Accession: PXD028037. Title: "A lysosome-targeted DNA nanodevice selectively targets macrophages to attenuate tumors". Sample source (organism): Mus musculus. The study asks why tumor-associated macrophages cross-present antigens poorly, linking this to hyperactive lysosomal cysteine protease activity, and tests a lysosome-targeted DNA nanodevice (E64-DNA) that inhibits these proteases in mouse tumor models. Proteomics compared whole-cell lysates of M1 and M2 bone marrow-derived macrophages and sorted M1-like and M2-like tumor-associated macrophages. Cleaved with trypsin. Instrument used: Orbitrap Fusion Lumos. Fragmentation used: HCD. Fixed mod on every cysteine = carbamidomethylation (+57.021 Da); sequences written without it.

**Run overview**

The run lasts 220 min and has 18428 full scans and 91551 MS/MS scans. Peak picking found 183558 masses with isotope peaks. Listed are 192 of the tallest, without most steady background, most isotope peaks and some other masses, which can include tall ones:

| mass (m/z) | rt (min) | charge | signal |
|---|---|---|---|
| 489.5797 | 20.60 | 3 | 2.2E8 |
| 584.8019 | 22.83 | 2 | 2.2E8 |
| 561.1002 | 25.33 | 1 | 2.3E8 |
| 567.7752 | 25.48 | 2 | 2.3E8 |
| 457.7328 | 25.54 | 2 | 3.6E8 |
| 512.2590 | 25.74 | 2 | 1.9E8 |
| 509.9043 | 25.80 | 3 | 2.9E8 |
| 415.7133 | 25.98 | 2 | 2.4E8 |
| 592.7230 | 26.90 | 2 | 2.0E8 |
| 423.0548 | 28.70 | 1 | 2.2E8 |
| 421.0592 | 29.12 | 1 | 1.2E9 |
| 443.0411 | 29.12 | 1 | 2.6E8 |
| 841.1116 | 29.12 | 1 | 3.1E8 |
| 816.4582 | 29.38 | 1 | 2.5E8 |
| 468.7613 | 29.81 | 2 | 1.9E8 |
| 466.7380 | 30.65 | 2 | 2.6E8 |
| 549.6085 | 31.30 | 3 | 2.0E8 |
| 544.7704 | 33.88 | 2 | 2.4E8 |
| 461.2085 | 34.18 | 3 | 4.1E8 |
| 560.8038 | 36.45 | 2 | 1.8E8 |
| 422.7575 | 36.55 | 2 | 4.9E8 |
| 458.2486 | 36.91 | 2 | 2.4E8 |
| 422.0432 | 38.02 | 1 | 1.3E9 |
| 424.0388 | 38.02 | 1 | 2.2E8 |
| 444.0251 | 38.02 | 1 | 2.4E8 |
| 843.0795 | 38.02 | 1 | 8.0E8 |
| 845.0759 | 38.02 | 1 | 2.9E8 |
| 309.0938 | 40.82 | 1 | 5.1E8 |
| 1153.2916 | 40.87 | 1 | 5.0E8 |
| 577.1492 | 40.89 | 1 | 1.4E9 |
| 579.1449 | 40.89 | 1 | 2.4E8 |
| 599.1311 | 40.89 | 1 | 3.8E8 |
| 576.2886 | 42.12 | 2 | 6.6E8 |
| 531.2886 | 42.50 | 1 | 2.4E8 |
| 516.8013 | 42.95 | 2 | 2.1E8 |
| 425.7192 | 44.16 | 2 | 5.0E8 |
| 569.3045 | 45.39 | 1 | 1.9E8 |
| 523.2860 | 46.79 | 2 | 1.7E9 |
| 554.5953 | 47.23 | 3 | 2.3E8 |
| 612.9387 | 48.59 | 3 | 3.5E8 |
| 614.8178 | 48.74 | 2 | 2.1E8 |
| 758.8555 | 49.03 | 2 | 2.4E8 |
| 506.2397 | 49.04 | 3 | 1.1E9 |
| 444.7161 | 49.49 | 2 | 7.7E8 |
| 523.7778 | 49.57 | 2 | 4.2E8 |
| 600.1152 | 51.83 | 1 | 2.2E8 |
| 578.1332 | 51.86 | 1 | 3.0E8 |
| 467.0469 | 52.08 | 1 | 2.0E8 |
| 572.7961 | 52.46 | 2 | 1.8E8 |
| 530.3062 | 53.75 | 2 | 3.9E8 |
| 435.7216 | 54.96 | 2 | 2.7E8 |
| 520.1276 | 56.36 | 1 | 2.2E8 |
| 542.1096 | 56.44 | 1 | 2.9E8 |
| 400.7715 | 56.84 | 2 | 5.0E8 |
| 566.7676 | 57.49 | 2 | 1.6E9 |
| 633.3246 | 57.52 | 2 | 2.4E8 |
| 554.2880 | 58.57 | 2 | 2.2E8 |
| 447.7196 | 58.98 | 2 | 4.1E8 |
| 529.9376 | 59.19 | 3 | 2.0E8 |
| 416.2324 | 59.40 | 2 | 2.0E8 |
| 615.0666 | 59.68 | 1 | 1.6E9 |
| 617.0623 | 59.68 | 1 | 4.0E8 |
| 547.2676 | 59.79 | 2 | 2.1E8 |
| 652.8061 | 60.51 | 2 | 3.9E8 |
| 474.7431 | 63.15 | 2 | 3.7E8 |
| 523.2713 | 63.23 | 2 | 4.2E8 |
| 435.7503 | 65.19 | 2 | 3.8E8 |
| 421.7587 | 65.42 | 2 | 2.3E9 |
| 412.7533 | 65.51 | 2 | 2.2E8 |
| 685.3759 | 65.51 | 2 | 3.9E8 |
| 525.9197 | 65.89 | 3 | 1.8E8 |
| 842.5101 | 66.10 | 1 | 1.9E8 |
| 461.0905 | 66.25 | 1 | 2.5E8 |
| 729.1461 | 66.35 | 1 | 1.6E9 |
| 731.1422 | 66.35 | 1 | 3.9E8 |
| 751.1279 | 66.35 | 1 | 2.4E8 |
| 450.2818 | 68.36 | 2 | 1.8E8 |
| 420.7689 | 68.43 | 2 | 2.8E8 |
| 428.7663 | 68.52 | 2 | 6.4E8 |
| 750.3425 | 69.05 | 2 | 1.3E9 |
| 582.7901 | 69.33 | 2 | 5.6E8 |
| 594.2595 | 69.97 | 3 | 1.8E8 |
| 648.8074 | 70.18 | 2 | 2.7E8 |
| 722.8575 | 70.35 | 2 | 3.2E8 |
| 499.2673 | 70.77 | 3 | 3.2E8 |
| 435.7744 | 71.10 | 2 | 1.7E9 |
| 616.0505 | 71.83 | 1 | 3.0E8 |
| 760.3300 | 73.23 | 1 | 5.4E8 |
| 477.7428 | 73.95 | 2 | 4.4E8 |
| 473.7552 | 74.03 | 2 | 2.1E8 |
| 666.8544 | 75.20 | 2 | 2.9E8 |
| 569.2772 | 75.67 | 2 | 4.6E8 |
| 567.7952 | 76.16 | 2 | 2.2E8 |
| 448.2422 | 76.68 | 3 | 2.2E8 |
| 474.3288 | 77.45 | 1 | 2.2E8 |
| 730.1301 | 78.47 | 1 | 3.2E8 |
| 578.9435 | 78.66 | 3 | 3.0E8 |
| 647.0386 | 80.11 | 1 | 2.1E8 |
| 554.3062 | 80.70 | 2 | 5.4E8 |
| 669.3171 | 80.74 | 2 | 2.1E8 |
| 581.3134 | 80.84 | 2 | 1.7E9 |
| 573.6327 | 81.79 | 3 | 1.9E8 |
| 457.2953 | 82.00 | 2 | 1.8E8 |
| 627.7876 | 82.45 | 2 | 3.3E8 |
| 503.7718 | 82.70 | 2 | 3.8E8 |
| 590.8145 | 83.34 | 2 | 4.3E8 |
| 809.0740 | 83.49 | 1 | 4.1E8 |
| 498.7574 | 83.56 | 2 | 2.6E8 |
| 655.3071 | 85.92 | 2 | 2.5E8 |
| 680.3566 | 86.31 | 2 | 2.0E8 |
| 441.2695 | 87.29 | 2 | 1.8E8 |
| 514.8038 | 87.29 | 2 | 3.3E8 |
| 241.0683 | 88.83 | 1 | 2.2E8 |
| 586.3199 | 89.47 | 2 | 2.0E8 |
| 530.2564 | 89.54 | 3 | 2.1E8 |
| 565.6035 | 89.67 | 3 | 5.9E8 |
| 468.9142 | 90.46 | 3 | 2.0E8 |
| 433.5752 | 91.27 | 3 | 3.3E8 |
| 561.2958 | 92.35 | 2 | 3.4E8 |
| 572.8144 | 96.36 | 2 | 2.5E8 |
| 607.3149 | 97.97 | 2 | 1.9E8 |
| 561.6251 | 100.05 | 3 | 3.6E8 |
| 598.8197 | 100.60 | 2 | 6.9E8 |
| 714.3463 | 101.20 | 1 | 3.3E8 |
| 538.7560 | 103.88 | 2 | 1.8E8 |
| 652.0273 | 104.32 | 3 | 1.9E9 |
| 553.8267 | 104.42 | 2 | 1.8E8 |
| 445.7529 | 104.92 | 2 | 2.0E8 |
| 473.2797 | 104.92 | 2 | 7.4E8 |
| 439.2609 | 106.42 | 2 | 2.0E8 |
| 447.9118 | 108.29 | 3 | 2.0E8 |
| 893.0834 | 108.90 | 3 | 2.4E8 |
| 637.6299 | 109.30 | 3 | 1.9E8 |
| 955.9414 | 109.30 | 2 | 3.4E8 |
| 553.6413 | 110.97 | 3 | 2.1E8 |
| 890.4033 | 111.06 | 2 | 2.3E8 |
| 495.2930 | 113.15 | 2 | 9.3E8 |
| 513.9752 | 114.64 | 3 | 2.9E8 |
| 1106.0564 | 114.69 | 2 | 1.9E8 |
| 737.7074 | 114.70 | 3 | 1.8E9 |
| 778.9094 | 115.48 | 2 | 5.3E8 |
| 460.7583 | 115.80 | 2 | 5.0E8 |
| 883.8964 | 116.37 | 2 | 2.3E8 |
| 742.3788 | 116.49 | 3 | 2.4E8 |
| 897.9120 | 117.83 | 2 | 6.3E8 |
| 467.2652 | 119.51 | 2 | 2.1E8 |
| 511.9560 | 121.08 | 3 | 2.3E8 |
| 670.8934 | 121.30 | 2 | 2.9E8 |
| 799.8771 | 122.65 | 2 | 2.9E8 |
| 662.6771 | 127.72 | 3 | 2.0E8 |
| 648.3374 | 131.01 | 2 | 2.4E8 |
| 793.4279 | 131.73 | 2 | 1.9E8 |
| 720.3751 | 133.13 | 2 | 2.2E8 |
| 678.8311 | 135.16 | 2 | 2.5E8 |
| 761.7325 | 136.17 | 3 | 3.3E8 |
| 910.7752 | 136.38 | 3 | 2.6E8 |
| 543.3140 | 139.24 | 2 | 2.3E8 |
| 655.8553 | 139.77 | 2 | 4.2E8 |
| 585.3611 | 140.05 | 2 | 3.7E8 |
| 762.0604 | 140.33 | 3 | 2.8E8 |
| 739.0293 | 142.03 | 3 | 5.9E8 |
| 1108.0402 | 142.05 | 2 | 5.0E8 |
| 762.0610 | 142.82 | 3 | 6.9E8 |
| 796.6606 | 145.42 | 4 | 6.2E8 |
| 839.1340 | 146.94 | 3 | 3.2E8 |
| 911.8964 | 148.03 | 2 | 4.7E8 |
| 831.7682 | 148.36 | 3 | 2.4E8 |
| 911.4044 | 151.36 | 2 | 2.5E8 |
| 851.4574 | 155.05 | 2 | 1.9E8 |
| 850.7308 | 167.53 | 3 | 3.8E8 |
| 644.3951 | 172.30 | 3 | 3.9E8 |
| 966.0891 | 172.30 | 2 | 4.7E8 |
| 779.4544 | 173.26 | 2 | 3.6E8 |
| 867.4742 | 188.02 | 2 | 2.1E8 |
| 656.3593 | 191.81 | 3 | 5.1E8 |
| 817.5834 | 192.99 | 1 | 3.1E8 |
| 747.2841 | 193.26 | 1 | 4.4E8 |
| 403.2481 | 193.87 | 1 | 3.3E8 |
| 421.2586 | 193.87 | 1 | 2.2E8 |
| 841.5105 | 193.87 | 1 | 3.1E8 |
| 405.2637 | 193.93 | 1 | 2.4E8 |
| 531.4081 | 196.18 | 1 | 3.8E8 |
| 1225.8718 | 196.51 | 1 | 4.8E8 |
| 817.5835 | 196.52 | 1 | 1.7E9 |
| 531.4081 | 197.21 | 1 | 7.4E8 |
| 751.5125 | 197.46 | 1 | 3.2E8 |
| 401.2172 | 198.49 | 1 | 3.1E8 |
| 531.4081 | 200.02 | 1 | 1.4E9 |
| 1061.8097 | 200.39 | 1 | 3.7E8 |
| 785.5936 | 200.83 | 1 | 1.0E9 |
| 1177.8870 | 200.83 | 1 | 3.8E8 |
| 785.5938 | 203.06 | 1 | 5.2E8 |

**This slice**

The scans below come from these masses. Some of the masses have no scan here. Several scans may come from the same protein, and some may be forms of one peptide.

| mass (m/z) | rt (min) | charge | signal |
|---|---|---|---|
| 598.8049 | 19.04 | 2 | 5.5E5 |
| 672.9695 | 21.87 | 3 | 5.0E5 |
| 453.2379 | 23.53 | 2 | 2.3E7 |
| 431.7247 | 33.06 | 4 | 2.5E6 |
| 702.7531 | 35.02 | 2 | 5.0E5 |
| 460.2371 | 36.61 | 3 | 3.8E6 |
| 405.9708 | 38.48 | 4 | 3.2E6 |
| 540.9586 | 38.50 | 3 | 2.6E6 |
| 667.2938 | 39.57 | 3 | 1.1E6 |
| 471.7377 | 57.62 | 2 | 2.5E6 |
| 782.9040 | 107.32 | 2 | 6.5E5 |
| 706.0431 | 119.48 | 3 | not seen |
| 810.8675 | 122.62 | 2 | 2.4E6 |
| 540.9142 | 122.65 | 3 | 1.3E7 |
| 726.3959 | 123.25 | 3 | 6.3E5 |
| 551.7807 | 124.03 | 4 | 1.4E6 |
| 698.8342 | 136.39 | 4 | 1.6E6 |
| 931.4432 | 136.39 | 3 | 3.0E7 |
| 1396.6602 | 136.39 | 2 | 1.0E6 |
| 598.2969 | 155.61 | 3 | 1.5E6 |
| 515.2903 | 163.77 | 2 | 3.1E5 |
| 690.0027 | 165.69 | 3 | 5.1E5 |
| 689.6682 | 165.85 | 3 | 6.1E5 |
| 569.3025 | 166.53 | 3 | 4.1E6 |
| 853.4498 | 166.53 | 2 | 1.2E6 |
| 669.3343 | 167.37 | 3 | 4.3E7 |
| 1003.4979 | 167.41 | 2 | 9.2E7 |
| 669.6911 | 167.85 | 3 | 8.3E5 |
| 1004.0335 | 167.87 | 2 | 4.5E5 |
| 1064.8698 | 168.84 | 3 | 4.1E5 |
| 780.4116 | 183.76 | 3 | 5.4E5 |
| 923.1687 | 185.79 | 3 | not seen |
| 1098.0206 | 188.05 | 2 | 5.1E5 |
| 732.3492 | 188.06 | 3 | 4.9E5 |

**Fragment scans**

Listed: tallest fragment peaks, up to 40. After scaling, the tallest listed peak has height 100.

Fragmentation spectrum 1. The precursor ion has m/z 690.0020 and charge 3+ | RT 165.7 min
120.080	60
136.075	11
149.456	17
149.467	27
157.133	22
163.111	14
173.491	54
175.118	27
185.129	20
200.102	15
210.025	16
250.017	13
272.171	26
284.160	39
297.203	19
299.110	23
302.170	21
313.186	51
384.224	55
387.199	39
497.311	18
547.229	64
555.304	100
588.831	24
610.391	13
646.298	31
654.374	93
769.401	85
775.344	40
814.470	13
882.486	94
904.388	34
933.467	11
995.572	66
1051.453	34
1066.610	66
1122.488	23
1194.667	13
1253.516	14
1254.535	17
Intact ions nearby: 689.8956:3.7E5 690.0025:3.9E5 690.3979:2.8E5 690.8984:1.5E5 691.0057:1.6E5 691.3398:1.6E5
Matched peaks:
175.12 y1
387.20 y3
547.23 y4
646.30 y5
775.34 y6
904.39 y7
1051.45 y8
1122.49 y9
1253.52 y10
302.17 b3
814.47 b9
284.16 b3-H2O
120.08 immonium F
Suggested sequence: STLVAGSVVMAFEEVCPDR picked at isotope +1
Reliability: very high, 99%
Competing matches: none
From: AP-3 complex subunit beta-1 (Ap3b1, Q9Z1T1)

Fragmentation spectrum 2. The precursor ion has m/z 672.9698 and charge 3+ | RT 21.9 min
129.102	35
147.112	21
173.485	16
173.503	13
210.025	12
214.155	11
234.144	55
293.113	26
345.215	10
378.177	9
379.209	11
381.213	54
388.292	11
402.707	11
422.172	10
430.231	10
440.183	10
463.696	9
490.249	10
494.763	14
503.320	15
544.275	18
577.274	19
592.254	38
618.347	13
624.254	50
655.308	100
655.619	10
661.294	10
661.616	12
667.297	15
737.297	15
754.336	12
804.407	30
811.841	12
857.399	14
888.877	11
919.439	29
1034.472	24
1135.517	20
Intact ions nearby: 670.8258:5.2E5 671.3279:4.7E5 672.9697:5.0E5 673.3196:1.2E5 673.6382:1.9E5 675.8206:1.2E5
Matched peaks:
147.11 y1
388.29 y3
503.32 y4
618.35 y5
804.41 y7
402.71 y7^2+
919.44 y8
1034.47 y9
1135.52 y10
379.21 b3
754.34 b6
129.10 y1-H2O
490.25 b4-NH3
577.27 b5-NH3
737.30 b6-NH3
214.16 a2
667.30 precursor-NH3^3+
Suggested sequence: QLHQSCQTDDGEDDLKK
Reliability: very high, 99%
Competing matches: none
From: COP9 signalosome complex subunit 2 (Cops2, P61202)

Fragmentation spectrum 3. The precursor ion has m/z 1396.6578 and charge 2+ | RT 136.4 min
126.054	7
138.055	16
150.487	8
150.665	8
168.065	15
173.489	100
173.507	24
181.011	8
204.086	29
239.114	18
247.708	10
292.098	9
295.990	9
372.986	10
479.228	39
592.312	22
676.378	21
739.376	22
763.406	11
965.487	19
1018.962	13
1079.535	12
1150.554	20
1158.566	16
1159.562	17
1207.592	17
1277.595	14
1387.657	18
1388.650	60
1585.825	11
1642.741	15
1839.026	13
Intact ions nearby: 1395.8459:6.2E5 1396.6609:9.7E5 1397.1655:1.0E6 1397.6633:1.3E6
Matched peaks:
479.23 y4
592.31 y5
739.38 y6
1158.57 y10
1642.74 y15
1277.60 y25^2+
239.11 b2
676.38 b7
763.41 b8
965.49 b10
1079.54 b11
1150.55 b12
1207.59 b13
1018.96 b21-NH3^2+
1387.66 precursor-H2O^2+
1159.56 y10 13C
Suggested sequence: HTGPGILSMANAGPNTN[+0.9840]GSQFFICTAK
Reliability: high, 85%
Competing matches: HTGPGILSMANAGPN[+0.9840]TNGSQFFICTAK [very low, 5%]
From: Peptidyl-prolyl cis-trans isomerase A (Ppia, P17742)

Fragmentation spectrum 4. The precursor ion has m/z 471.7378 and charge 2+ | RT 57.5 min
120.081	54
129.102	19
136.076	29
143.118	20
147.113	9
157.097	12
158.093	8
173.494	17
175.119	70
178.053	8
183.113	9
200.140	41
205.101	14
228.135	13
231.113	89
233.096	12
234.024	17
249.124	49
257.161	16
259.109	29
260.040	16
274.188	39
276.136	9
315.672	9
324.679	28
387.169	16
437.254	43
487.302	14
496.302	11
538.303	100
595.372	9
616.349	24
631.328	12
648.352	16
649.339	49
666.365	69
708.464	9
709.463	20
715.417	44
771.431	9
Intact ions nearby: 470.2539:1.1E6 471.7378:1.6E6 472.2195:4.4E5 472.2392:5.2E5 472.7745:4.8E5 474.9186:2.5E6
Matched peaks:
175.12 y1
274.19 y2
437.25 y3
538.30 y4
666.37 y5
158.09 y1-NH3
257.16 y2-NH3
648.35 y5-H2O
649.34 y5-NH3
324.68 y5-H2O^2+
259.11 b2-H2O
387.17 b3-H2O
249.12 a2
276.14 int. FQ
120.08 immonium F
136.08 immonium Y
Suggested sequence: EFQTYVR
Reliability: very high, 99%
Competing matches: none
From: AP-3 complex subunit beta-1 (Ap3b1, Q9Z1T1)

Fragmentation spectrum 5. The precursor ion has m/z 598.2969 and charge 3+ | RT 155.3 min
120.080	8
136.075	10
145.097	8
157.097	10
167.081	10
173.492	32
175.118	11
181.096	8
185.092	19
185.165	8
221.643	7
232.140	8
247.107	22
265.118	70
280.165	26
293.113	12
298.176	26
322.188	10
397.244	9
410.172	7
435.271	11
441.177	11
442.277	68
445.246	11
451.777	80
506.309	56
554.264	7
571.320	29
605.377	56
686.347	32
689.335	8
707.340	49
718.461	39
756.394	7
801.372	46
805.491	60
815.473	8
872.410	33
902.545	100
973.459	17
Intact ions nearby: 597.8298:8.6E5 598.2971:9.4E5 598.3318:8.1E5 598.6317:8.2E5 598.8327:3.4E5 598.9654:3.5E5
Matched peaks:
175.12 y1
232.14 y2
442.28 y4
221.64 y4^2+
571.32 y5
686.35 y6
801.37 y7
872.41 y8
973.46 y9
298.18 b3
445.25 b4
707.34 b6
181.10 b2-H2O
280.17 b3-H2O
689.34 b6-H2O
410.17 int. FFD
120.08 immonium F
Suggested sequence: PTVFFDITADDEPLGR
Reliability: very high, 99%
Competing matches: none
From: Peptidyl-prolyl cis-trans isomerase A (Ppia, P17742)

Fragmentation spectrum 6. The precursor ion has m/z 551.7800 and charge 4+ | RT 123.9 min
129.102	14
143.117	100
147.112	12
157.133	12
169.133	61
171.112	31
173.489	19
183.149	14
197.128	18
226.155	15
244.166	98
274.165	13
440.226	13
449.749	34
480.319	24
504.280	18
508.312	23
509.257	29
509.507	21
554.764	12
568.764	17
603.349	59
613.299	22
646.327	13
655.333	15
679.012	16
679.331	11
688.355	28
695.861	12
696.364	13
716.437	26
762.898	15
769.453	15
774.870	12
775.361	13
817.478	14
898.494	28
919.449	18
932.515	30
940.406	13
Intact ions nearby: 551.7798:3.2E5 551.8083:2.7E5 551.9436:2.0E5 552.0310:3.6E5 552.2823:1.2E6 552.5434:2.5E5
Matched peaks:
147.11 y1
244.17 y2
688.36 y6
898.49 y8
449.75 y8^2+
695.86 y12^2+
919.45 y16^2+
613.30 y16^3+
646.33 y17^3+
509.26 y18^4+
171.11 b2
129.10 y1-H2O
226.16 y2-H2O
143.12 a2
169.13 int. PV-CO
197.13 int. PV
655.33 int. PIDSLE
509.51 y18^4+ 13C
696.36 y12^2+ 13C
Suggested sequence: GLPVGMQMHAFHPIDSLEPK
Reliability: high, 90%
Competing matches: none
From: AP-3 complex subunit beta-1 (Ap3b1, Q9Z1T1)

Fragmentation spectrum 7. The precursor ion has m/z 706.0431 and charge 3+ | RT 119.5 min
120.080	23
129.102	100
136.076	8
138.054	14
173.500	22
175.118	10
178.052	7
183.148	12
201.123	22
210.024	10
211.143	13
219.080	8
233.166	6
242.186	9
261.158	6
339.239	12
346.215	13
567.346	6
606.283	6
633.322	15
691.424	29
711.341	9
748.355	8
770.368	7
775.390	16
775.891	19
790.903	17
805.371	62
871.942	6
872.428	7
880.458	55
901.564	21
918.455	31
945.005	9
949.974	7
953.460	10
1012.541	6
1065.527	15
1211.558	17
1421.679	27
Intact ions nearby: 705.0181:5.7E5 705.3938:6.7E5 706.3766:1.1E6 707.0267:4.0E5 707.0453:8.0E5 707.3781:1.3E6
Matched peaks:
175.12 y1
633.32 y5
748.36 y6
805.37 y7
918.46 y8
1065.53 y9
1421.68 y12
711.34 y12^2+
775.39 y13^2+
880.46 y15^2+
567.35 b5
871.94 y15-NH3^2+
201.12 a2
183.15 int. PI-CO
211.14 int. PI
233.17 int. FL-CO
242.19 int. LK
261.16 int. FL
339.24 int. LKP
120.08 immonium F
775.89 y13^2+ 13C
Suggested sequence: N[+0.9840]LKPIKPMQFLGDEETVR
Reliability: high, 90%
Competing matches: none
From: Phosphoglycerate mutase 1 (Pgam1, Q9DBJ1)

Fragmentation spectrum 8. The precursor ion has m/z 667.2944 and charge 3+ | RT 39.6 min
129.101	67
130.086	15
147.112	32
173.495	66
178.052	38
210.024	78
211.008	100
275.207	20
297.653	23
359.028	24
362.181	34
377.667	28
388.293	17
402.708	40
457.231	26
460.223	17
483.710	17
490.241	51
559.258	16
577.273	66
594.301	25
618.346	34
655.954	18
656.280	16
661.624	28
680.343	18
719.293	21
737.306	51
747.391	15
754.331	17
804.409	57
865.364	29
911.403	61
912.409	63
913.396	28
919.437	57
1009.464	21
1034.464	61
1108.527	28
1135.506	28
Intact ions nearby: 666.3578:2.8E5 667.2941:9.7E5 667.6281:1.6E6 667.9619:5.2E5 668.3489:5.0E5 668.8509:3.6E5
Against scan 2, this peptide measures about 17.03 Da lighter. The peaks in common include scan 2's y1, y3, y5, y7, y7^2+, y8, y9 and y10. Moved by the same mass: that scan's b3 to 362.18, b6 to 737.31.
Matched peaks:
147.11 y1
275.21 y2
388.29 y3
618.35 y5
747.39 y6
804.41 y7
402.71 y7^2+
919.44 y8
460.22 y8^2+
1034.46 y9
1135.51 y10
362.18 b3
490.24 b4
577.27 b5
737.31 b6
865.36 b7
483.71 b8^2+
129.10 y1-H2O
130.09 y1-NH3
559.26 b5-H2O
719.29 b6-H2O
661.62 precursor-NH3^3+
Suggested sequence: [-17.0265]-QLHQSCQTDDGEDDLKK
Reliability: very high, 99%
Competing matches: none
From: COP9 signalosome complex subunit 2 (Cops2, P61202)

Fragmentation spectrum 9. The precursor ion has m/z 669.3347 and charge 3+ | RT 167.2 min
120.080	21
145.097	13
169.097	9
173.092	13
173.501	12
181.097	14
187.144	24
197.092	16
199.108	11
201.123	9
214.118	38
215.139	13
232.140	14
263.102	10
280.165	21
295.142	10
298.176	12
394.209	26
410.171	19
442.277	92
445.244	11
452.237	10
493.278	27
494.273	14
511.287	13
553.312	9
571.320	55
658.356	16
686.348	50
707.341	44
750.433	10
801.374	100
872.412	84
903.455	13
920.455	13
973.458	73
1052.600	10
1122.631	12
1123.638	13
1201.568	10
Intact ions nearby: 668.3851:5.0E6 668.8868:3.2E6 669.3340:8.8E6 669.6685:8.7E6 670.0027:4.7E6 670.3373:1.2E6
Compared with scan 5, the neutral mass is about 213.11 Da heavier. The peaks in common include that scan's y2, y4, y5, y6, y7, y8 and y9. Moved by the same mass: scan 5's b3 to 511.29 (b5 here), b4 to 658.36 (b6 here), b6 to 920.46 (b8 here).
Matched peaks:
232.14 y2
442.28 y4
571.32 y5
686.35 y6
801.37 y7
872.41 y8
973.46 y9
1201.57 y11
214.12 b2
511.29 b5
658.36 b6
920.46 b8
553.31 y5-H2O
197.09 b2-NH3
394.21 b4-H2O
493.28 b5-H2O
145.10 int. TA-CO
173.09 int. TA
181.10 int. PT-H2O
187.14 int. IT-CO
199.11 int. PT
201.12 int. TV
215.14 int. IT
263.10 int. FD
280.17 int. PTV-H2O
295.14 int. FF
298.18 int. PTV
410.17 int. FFD
445.24 int. PTVF
707.34 int. PTVFFD
120.08 immonium F
Suggested sequence: VNPTVFFDITADDEPLGR
Reliability: very high, 99%
Competing matches: none
From: Peptidyl-prolyl cis-trans isomerase A (Ppia, P17742)

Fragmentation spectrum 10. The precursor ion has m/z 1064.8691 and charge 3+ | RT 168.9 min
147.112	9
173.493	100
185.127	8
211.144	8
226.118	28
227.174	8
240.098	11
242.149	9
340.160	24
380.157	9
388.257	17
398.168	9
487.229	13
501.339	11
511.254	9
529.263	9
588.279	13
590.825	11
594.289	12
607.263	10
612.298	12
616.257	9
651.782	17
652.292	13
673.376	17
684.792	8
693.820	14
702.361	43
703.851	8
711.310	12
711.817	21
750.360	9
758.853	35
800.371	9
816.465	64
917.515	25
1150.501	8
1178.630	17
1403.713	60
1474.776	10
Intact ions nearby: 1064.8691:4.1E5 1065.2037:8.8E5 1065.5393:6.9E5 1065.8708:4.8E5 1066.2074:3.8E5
Matched peaks:
147.11 y1
388.26 y3
501.34 y4
816.47 y7
917.52 y8
1178.63 y10
702.36 y12^2+
1474.78 y13
529.26 b5
240.10 b2-H2O
398.17 b4-H2O
511.25 b5-H2O
612.30 b6-H2O
800.37 b8-H2O
185.13 int. IA
226.12 int. PQ
227.17 int. LI
242.15 int. LQ
340.16 int. PQN
487.23 int. PQNF
588.28 int. PQNFT
Suggested sequence: EQGTLTGMNETSATLIAAPQNFTPSMILQK
Reliability: high, 90%
Competing matches: none
From: AP-3 complex subunit beta-1 (Ap3b1, Q9Z1T1)

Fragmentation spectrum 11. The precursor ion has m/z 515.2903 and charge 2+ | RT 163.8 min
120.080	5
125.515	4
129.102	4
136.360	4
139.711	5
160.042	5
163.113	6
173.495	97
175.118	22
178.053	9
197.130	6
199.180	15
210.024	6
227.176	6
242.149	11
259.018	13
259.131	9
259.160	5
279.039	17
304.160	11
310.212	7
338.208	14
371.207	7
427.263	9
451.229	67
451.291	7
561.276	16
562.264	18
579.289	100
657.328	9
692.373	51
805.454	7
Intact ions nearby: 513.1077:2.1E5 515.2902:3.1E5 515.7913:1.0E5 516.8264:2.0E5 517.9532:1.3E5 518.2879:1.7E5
Matched peaks:
175.12 y1
304.16 y2
451.23 y3
579.29 y4
692.37 y5
805.45 y6
338.21 b3
451.29 b4
561.28 y4-H2O
562.26 y4-NH3
197.13 a2
310.21 a3
199.18 int. LL-CO
227.18 int. LL
242.15 int. LQ
120.08 immonium F
Suggested sequence: [-17.0265]-QLLLQFER
Reliability: very high, 99%
Competing matches: none
From: Phosphatidylinositol 4-kinase type 2-alpha (Pi4k2a, Q2TBE6)

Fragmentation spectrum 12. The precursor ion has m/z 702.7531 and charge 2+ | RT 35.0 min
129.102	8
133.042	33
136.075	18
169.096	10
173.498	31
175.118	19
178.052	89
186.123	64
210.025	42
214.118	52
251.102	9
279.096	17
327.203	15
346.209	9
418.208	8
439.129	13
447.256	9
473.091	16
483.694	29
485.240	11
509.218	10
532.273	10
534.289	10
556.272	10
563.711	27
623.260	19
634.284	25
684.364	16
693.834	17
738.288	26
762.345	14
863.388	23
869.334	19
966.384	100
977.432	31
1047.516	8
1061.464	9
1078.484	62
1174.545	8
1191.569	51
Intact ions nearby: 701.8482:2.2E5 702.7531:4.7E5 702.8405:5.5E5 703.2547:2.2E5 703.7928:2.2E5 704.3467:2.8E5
Matched peaks:
175.12 y1
509.22 y4
623.26 y5
738.29 y6
869.33 y7
966.38 y8
483.69 y8^2+
563.71 y9^2+
279.10 b2
439.13 b3
251.10 a2
133.04 immonium C(cam)
136.08 immonium Y
Suggested sequence: YDCPMDNSSCR
Reliability: very high, 99%
Competing matches: none
From: Phosphatidylinositol 4-kinase type 2-alpha (Pi4k2a, Q2TBE6)
Likely co-fragmented peptide: NVLTNTQSENER, 2+, precursor 702.84. Ions: b2 214.12, b3 327.20, y3 418.21, y5 634.28, y6 762.35, y7 863.39, y8 977.43, y9 1078.48, y10 1191.57

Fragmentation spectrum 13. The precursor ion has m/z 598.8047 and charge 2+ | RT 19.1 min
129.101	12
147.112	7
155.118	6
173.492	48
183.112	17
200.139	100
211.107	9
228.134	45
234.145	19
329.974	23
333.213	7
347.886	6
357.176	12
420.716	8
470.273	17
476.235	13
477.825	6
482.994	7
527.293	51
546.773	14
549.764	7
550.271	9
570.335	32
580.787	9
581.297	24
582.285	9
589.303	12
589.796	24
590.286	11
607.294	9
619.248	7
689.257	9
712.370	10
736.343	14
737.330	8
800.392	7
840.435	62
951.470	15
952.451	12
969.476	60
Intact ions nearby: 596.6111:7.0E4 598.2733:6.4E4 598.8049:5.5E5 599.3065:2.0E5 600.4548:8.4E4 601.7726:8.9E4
Matched peaks:
147.11 y1
234.15 y2
333.21 y3
470.27 y4
712.37 y6
840.44 y8
420.72 y8^2+
969.48 y9
228.13 b2
357.18 b3
129.10 y1-H2O
581.30 y5-NH3
951.47 y9-H2O
952.45 y9-NH3
476.24 y9-H2O^2+
211.11 b2-NH3
200.14 a2
589.80 precursor-H2O^2+
590.29 precursor-NH3^2+
Suggested sequence: NLEGANQHVSK
Reliability: very high, 99%
Competing matches: none
From: ATP-dependent RNA helicase DDX42 (Ddx42, Q810A7)

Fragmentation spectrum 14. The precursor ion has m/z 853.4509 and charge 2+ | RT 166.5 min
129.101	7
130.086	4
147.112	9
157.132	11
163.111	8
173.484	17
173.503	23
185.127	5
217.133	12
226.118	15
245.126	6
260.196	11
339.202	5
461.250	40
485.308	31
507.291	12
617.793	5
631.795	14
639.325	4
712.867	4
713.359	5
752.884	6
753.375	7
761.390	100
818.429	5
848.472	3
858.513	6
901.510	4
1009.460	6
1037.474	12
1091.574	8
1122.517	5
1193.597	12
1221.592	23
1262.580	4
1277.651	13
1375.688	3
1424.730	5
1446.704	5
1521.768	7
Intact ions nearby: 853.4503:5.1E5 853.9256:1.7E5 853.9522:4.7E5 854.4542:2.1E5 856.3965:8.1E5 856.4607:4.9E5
Matched peaks:
147.11 y1
260.20 y2
485.31 y4
848.47 y7
1091.57 y9
1277.65 y10
639.33 y10^2+
1424.73 y11
712.87 y11^2+
1521.77 y12
761.39 y12^2+
185.13 b2
1122.52 b9
1221.59 b10
1446.70 b12
129.10 y1-H2O
130.09 y1-NH3
752.88 y12-NH3^2+
157.13 a2
1193.60 a10
217.13 int. PF-CO
226.12 int. PQ
245.13 int. PF
339.20 int. PQI
Suggested sequence: ALPFWNEEIVPQIK with a sodium ion in place of a proton (+21.982 Da) (unlocalised)
Reliability: high, 90%
Competing matches: none
From: Phosphoglycerate mutase 1 (Pgam1, Q9DBJ1)

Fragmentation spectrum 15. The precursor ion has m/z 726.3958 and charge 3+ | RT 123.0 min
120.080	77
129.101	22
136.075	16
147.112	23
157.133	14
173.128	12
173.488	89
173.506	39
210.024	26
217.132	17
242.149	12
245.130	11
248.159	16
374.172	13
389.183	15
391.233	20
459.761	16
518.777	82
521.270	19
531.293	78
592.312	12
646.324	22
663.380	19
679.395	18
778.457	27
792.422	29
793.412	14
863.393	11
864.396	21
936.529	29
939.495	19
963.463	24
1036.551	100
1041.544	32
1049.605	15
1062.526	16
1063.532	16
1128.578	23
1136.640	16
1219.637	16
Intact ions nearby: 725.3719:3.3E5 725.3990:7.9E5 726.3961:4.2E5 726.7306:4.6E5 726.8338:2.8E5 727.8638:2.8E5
Matched peaks:
147.11 y1
248.16 y2
531.29 y4
1041.54 y9
521.27 y9^2+
1128.58 y10
679.40 b6
778.46 b7
936.53 b9
1049.61 b10
1136.64 b11
129.10 y1-H2O
1036.55 y19-H2O^2+
459.76 b9-H2O^2+
Suggested sequence: SRQPPLVTGISPNEGIPWTK
Reliability: high, 90%
Competing matches: none
From: Exocyst complex component 2 (Exoc2, Q9D4H1)

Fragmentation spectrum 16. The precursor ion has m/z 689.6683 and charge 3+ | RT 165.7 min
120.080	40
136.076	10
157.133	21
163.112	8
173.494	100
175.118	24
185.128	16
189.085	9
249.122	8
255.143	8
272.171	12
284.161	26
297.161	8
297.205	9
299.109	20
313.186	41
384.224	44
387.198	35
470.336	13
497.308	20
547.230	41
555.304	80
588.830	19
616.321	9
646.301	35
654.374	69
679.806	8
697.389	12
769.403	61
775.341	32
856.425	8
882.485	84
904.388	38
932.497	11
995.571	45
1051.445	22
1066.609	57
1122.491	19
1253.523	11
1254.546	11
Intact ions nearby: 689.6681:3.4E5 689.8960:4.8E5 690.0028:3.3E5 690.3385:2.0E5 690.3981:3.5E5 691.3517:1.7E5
Matched peaks:
175.12 y1
387.20 y3
547.23 y4
646.30 y5
775.34 y6
904.39 y7
1051.45 y8
1122.49 y9
1253.52 y10
189.09 b2
616.32 b7
284.16 b3-H2O
697.39 b8-H2O
120.08 immonium F
Suggested sequence: STLVAGSVVMAFEEVCPDR
Reliability: very high, 99%
Competing matches: none
From: AP-3 complex subunit beta-1 (Ap3b1, Q9Z1T1)

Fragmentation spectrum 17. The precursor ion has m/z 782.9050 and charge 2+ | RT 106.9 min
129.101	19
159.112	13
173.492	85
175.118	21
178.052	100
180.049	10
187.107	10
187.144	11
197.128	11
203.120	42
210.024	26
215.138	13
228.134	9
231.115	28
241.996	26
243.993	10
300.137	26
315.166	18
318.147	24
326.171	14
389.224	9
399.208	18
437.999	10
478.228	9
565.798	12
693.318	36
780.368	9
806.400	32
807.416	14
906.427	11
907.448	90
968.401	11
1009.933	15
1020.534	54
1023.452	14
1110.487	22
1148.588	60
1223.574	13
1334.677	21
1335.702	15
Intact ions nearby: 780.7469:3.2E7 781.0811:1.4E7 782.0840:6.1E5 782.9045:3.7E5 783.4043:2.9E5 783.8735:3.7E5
Matched peaks:
175.12 y1
478.23 y4
693.32 y6
806.40 y7
907.45 y8
1020.53 y9
1148.59 y10
1334.68 y12
231.12 b2
318.15 b3
565.80 y10-H2O^2+
300.14 b3-H2O
399.21 b4-H2O
203.12 a2
159.11 int. VS-CO
187.11 int. VS
187.14 int. IT-CO
197.13 int. IT-H2O
215.14 int. IT
228.13 int. VQ
315.17 int. SVQ
Suggested sequence: MVSVQITLTNTSDR
Reliability: very high, 99%
Competing matches: none
From: AP-3 complex subunit beta-1 (Ap3b1, Q9Z1T1)

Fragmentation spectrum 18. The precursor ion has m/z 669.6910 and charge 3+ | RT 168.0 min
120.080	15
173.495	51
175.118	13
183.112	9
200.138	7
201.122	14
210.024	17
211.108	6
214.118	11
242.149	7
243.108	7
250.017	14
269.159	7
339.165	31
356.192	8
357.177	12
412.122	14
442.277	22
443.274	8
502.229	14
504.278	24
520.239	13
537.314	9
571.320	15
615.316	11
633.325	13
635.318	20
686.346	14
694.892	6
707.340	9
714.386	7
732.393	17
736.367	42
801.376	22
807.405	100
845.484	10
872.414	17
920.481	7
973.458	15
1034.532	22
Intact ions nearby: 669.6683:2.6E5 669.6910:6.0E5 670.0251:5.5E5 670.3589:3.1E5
Matched peaks:
175.12 y1
504.28 y4
635.32 y5
736.37 y6
807.41 y7
920.48 y8
1034.53 y9
357.18 b3
520.24 b4
633.33 b5
732.39 b6
845.48 b7
211.11 b2-H2O
339.17 b3-H2O
502.23 b4-H2O
615.32 b5-H2O
714.39 b6-H2O
201.12 a2
242.15 int. LQ
243.11 int. QN
356.19 int. LQN
Suggested sequence: EVQYIVLQNIATMSIER
Reliability: very high, 99%
Competing matches: none
From: AP-3 complex subunit beta-1 (Ap3b1, Q9Z1T1)
Likely co-fragmented peptide: VNPTVFFDITADDEPLGR, 3+, precursor 669.33. Ions: b2 214.12, y4 442.28, y5 571.32, y6 686.35, y7 801.38, y8 872.41, y9 973.46

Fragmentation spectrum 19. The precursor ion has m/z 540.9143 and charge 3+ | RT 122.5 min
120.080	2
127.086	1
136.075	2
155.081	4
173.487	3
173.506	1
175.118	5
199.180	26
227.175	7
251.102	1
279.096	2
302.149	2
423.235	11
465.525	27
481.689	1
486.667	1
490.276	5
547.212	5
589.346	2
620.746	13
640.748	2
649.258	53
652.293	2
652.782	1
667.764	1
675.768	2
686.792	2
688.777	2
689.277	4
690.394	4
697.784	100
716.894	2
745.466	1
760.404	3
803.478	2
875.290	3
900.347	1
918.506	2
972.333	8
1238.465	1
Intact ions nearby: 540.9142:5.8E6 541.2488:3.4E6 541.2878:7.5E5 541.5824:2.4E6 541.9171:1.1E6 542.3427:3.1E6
Matched peaks:
175.12 y1
423.24 y3
481.69 y8^2+
547.21 y9^2+
620.75 y10^2+
649.26 y11^2+
697.78 y12^2+
465.53 y12^3+
227.18 b2
640.75 y11-NH3^2+
688.78 y12-H2O^2+
689.28 y12-NH3^2+
199.18 a2
127.09 int. PG-CO
155.08 int. PG
302.15 int. PGF
120.08 immonium F
Suggested sequence: IIPGFMCQGGDFTR + a sodium ion in place of a proton (+21.982 Da) (site open)
Reliability: high, 90%
Competing matches: none
From: Peptidyl-prolyl cis-trans isomerase A (Ppia, P17742)

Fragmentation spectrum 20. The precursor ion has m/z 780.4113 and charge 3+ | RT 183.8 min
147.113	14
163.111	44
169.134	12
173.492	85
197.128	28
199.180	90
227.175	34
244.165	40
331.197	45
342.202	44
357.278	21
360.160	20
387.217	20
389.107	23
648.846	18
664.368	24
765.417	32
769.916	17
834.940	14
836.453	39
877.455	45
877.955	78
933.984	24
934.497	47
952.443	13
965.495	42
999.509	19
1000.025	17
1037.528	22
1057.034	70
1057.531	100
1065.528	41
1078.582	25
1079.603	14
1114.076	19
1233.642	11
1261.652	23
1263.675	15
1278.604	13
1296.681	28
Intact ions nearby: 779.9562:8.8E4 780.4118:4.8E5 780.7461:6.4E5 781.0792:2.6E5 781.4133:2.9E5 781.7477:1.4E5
Matched peaks:
147.11 y1
244.17 y2
331.20 y3
664.37 y6
765.42 y7
836.45 y8
965.50 y9
1078.58 y10
877.46 y17^2+
933.98 y18^2+
999.51 y19^2+
1057.03 y20^2+
227.18 b2
342.20 b3
952.44 b9
1065.53 b10
1261.65 b12
199.18 a2
1037.53 a10
169.13 int. PV-CO
197.13 int. PV
360.16 int. IDM
877.96 y17^2+ 13C
1057.53 y20^2+ 13C
Suggested sequence: LIDMLSEAGLPVIEATSFVSPK with a sodium ion in place of a proton (+21.982 Da); the site is not settled
Reliability: high, 90%
Competing matches: none
From: Hydroxymethylglutaryl-CoA lyase, mitochondrial (Hmgcl, P38060)

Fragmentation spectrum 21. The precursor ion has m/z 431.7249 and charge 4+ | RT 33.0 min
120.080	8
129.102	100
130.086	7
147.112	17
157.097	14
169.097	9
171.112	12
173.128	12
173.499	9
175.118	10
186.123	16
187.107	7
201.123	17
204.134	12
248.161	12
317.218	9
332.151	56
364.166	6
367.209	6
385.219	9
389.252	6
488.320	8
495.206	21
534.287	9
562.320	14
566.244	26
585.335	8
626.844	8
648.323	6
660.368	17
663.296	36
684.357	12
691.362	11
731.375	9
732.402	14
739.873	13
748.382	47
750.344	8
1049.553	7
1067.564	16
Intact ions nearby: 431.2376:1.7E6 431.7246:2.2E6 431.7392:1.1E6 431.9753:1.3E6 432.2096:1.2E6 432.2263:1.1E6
Matched peaks:
175.12 y1
660.37 b6
120.08 immonium F
Suggested sequence: KSSFPLTFPEGDSRR
Reliability: low, 60%
Competing matches: MPIM[+15.9949]LRSSNCVLTGK picked at isotope +1 [very low, 5%]
From: Bromodomain adjacent to zinc finger domain protein 2A (Baz2a, Q91YE5), if the peptide is right
Likely co-fragmented peptide: LSPAMGCK, 2+, precursor 432.21. Ions: y1 147.11, b2 201.12, y3 364.17, y4 495.21, y5 566.24, y6 663.30

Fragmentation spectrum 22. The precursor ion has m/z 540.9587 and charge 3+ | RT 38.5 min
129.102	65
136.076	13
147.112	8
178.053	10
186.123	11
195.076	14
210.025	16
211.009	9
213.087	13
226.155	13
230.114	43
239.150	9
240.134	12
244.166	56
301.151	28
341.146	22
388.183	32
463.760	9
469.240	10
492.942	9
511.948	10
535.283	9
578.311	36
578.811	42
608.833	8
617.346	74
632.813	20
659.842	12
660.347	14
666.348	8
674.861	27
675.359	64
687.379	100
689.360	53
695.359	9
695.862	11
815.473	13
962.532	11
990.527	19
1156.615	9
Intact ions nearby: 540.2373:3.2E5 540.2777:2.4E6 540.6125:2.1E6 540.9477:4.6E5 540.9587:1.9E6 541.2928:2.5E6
Matched peaks:
147.11 y1
244.17 y2
617.35 y11^2+
674.86 y12^2+
492.94 y13^3+
511.95 y14^3+
388.18 b4
632.81 b12^2+
689.36 b13^2+
129.10 y1-H2O
226.16 y2-H2O
608.83 y11-NH3^2+
666.35 y12-NH3^2+
535.28 precursor-NH3^3+
301.15 int. GKD
Suggested sequence: SGKDPNHFRPAGLPK
Reliability: high, 90%
Competing matches: none
From: Serum amyloid A-3 protein (Saa3, P04918)

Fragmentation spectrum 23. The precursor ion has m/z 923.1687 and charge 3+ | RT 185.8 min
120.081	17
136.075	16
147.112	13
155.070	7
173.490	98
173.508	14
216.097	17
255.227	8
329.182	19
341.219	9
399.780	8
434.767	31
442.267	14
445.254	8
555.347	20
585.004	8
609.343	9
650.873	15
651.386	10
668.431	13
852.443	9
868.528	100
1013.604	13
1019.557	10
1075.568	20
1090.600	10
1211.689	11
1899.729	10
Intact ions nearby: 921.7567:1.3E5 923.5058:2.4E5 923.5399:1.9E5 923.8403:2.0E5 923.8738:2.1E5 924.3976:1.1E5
Matched peaks:
147.11 y1
868.53 y8
434.77 y8^2+
216.10 b2
329.18 b3
442.27 b4
555.35 b5
668.43 b6
341.22 int. NII
Suggested sequence: TNIILLGDSIGDLTMADGVPGVQNILK
Reliability: high, 90%
Competing matches: none
From: 7-methylguanosine phosphate-specific 5'-nucleotidase (Nt5c3b, Q3UFY7)

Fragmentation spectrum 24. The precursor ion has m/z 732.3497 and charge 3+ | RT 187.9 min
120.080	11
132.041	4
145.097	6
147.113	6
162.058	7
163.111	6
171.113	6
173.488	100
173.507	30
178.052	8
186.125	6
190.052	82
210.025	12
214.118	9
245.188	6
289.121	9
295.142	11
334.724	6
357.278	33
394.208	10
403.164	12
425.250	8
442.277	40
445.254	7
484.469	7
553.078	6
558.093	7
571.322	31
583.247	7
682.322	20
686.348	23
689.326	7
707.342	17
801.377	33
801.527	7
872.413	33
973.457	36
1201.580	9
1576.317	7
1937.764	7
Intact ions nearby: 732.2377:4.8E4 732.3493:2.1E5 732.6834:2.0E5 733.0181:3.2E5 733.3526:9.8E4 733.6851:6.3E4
Against scan 9, this peptide measures about 189.05 Da heavier. The peaks in common include that scan's y4, y5, y6, y7, y8, y9 and y11. Shifted by that mass: scan 9's b2 to 403.16 (b3 here).
Matched peaks:
442.28 y4
571.32 y5
686.35 y6
801.38 y7
872.41 y8
973.46 y9
1201.58 y11
190.05 b1
289.12 b2
403.16 b3
425.25 y4-NH3
583.25 b5-H2O
682.32 b6-H2O
162.06 a1
171.11 int. LG
186.13 int. VN-CO
214.12 int. VN
707.34 int. PTVFFD
120.08 immonium F
Suggested sequence: [+42.0106]-M[+15.9949]VNPTVFFDITADDEPLGR
Reliability: very high, 99%
Competing matches: none
From: Peptidyl-prolyl cis-trans isomerase A (Ppia, P17742)

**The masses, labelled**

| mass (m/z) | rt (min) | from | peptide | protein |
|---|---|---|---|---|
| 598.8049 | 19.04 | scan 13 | NLEGANQHVSK | Ddx42 |
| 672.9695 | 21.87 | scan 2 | QLHQSCQTDDGEDDLKK | Cops2 |
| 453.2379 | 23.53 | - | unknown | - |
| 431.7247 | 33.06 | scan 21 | KSSFPLTFPEGDSRR (uncertain) | Baz2a, if the peptide is right |
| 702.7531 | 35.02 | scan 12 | YDCPMDNSSCR | Pi4k2a |
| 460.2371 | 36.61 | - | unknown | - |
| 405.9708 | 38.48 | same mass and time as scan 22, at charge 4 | SGKDPNHFRPAGLPK | Saa3 |
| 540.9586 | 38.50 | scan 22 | SGKDPNHFRPAGLPK | Saa3 |
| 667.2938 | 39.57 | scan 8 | [-17.0265]-QLHQSCQTDDGEDDLKK | Cops2 |
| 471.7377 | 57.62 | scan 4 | EFQTYVR | Ap3b1 |
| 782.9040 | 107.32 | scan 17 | MVSVQITLTNTSDR | Ap3b1 |
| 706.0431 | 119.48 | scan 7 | N[+0.9840]LKPIKPMQFLGDEETVR | Pgam1 |
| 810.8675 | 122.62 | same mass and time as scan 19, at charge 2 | IIPGFMCQGGDFTR plus a sodium ion in place of a proton (+21.982 Da), site not determined | Ppia |
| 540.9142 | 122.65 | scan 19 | IIPGFMCQGGDFTR with a sodium ion in place of a proton (+21.982 Da); the site is not settled | Ppia |
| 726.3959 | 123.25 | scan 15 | SRQPPLVTGISPNEGIPWTK | Exoc2 |
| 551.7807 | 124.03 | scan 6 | GLPVGMQMHAFHPIDSLEPK | Ap3b1 |
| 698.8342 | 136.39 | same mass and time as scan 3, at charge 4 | HTGPGILSMANAGPNTN[+0.9840]GSQFFICTAK (site uncertain) | Ppia |
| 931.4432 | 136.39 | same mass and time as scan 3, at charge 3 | HTGPGILSMANAGPNTN[+0.9840]GSQFFICTAK (site uncertain) | Ppia |
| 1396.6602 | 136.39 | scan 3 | HTGPGILSMANAGPNTN[+0.9840]GSQFFICTAK (site uncertain) | Ppia |
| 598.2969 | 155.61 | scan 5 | PTVFFDITADDEPLGR | Ppia |
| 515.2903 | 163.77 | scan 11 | [-17.0265]-QLLLQFER | Pi4k2a |
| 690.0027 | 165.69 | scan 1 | STLVAGSVVMAFEEVCPDR picked at isotope +1 | Ap3b1 |
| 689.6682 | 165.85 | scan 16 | STLVAGSVVMAFEEVCPDR | Ap3b1 |
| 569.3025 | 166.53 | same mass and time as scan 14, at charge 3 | ALPFWNEEIVPQIK with a sodium ion in place of a proton (+21.982 Da) (unlocalised) | Pgam1 |
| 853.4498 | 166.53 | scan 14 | ALPFWNEEIVPQIK + a sodium ion in place of a proton (+21.982 Da) (site open) | Pgam1 |
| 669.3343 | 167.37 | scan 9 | VNPTVFFDITADDEPLGR | Ppia |
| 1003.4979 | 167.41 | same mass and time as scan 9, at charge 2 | VNPTVFFDITADDEPLGR | Ppia |
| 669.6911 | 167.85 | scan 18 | EVQYIVLQNIATMSIER | Ap3b1 |
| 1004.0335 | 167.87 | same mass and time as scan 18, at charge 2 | EVQYIVLQNIATMSIER | Ap3b1 |
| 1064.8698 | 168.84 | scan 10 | EQGTLTGMNETSATLIAAPQNFTPSMILQK | Ap3b1 |
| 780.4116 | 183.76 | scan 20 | LIDMLSEAGLPVIEATSFVSPK with a sodium ion in place of a proton (+21.982 Da); the site is not settled | Hmgcl |
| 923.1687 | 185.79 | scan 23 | TNIILLGDSIGDLTMADGVPGVQNILK | Nt5c3b |
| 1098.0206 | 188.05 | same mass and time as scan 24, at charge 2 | [+42.0106]-M[+15.9949]VNPTVFFDITADDEPLGR | Ppia |
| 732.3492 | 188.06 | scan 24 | [+42.0106]-M[+15.9949]VNPTVFFDITADDEPLGR | Ppia |

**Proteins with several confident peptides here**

- Scans 1, 4, 6, 10, 16, 17 and 18: 6 peptides of AP-3 complex subunit beta-1 (Ap3b1, Q9Z1T1). These scans cover residues 200-218, 349-365, 409-415, 910-923, 934-953 and 1007-1036 of its 1105 residues.
- Scans 3, 5, 9, 19 and 24: 5 peptides of Peptidyl-prolyl cis-trans isomerase A (Ppia, P17742). These scans cover residues 1-19, 56-69 and 92-118 of its 164 residues.
- Scans 7 and 14: 2 peptides of Phosphoglycerate mutase 1 (Pgam1, Q9DBJ1). These scans cover residues 163-176 and 223-240 of its 254 residues.
- Scans 11 and 12: 2 peptides of Phosphatidylinositol 4-kinase type 2-alpha (Pi4k2a, Q2TBE6). These scans cover residues 289-296 and 318-328 of its 479 residues.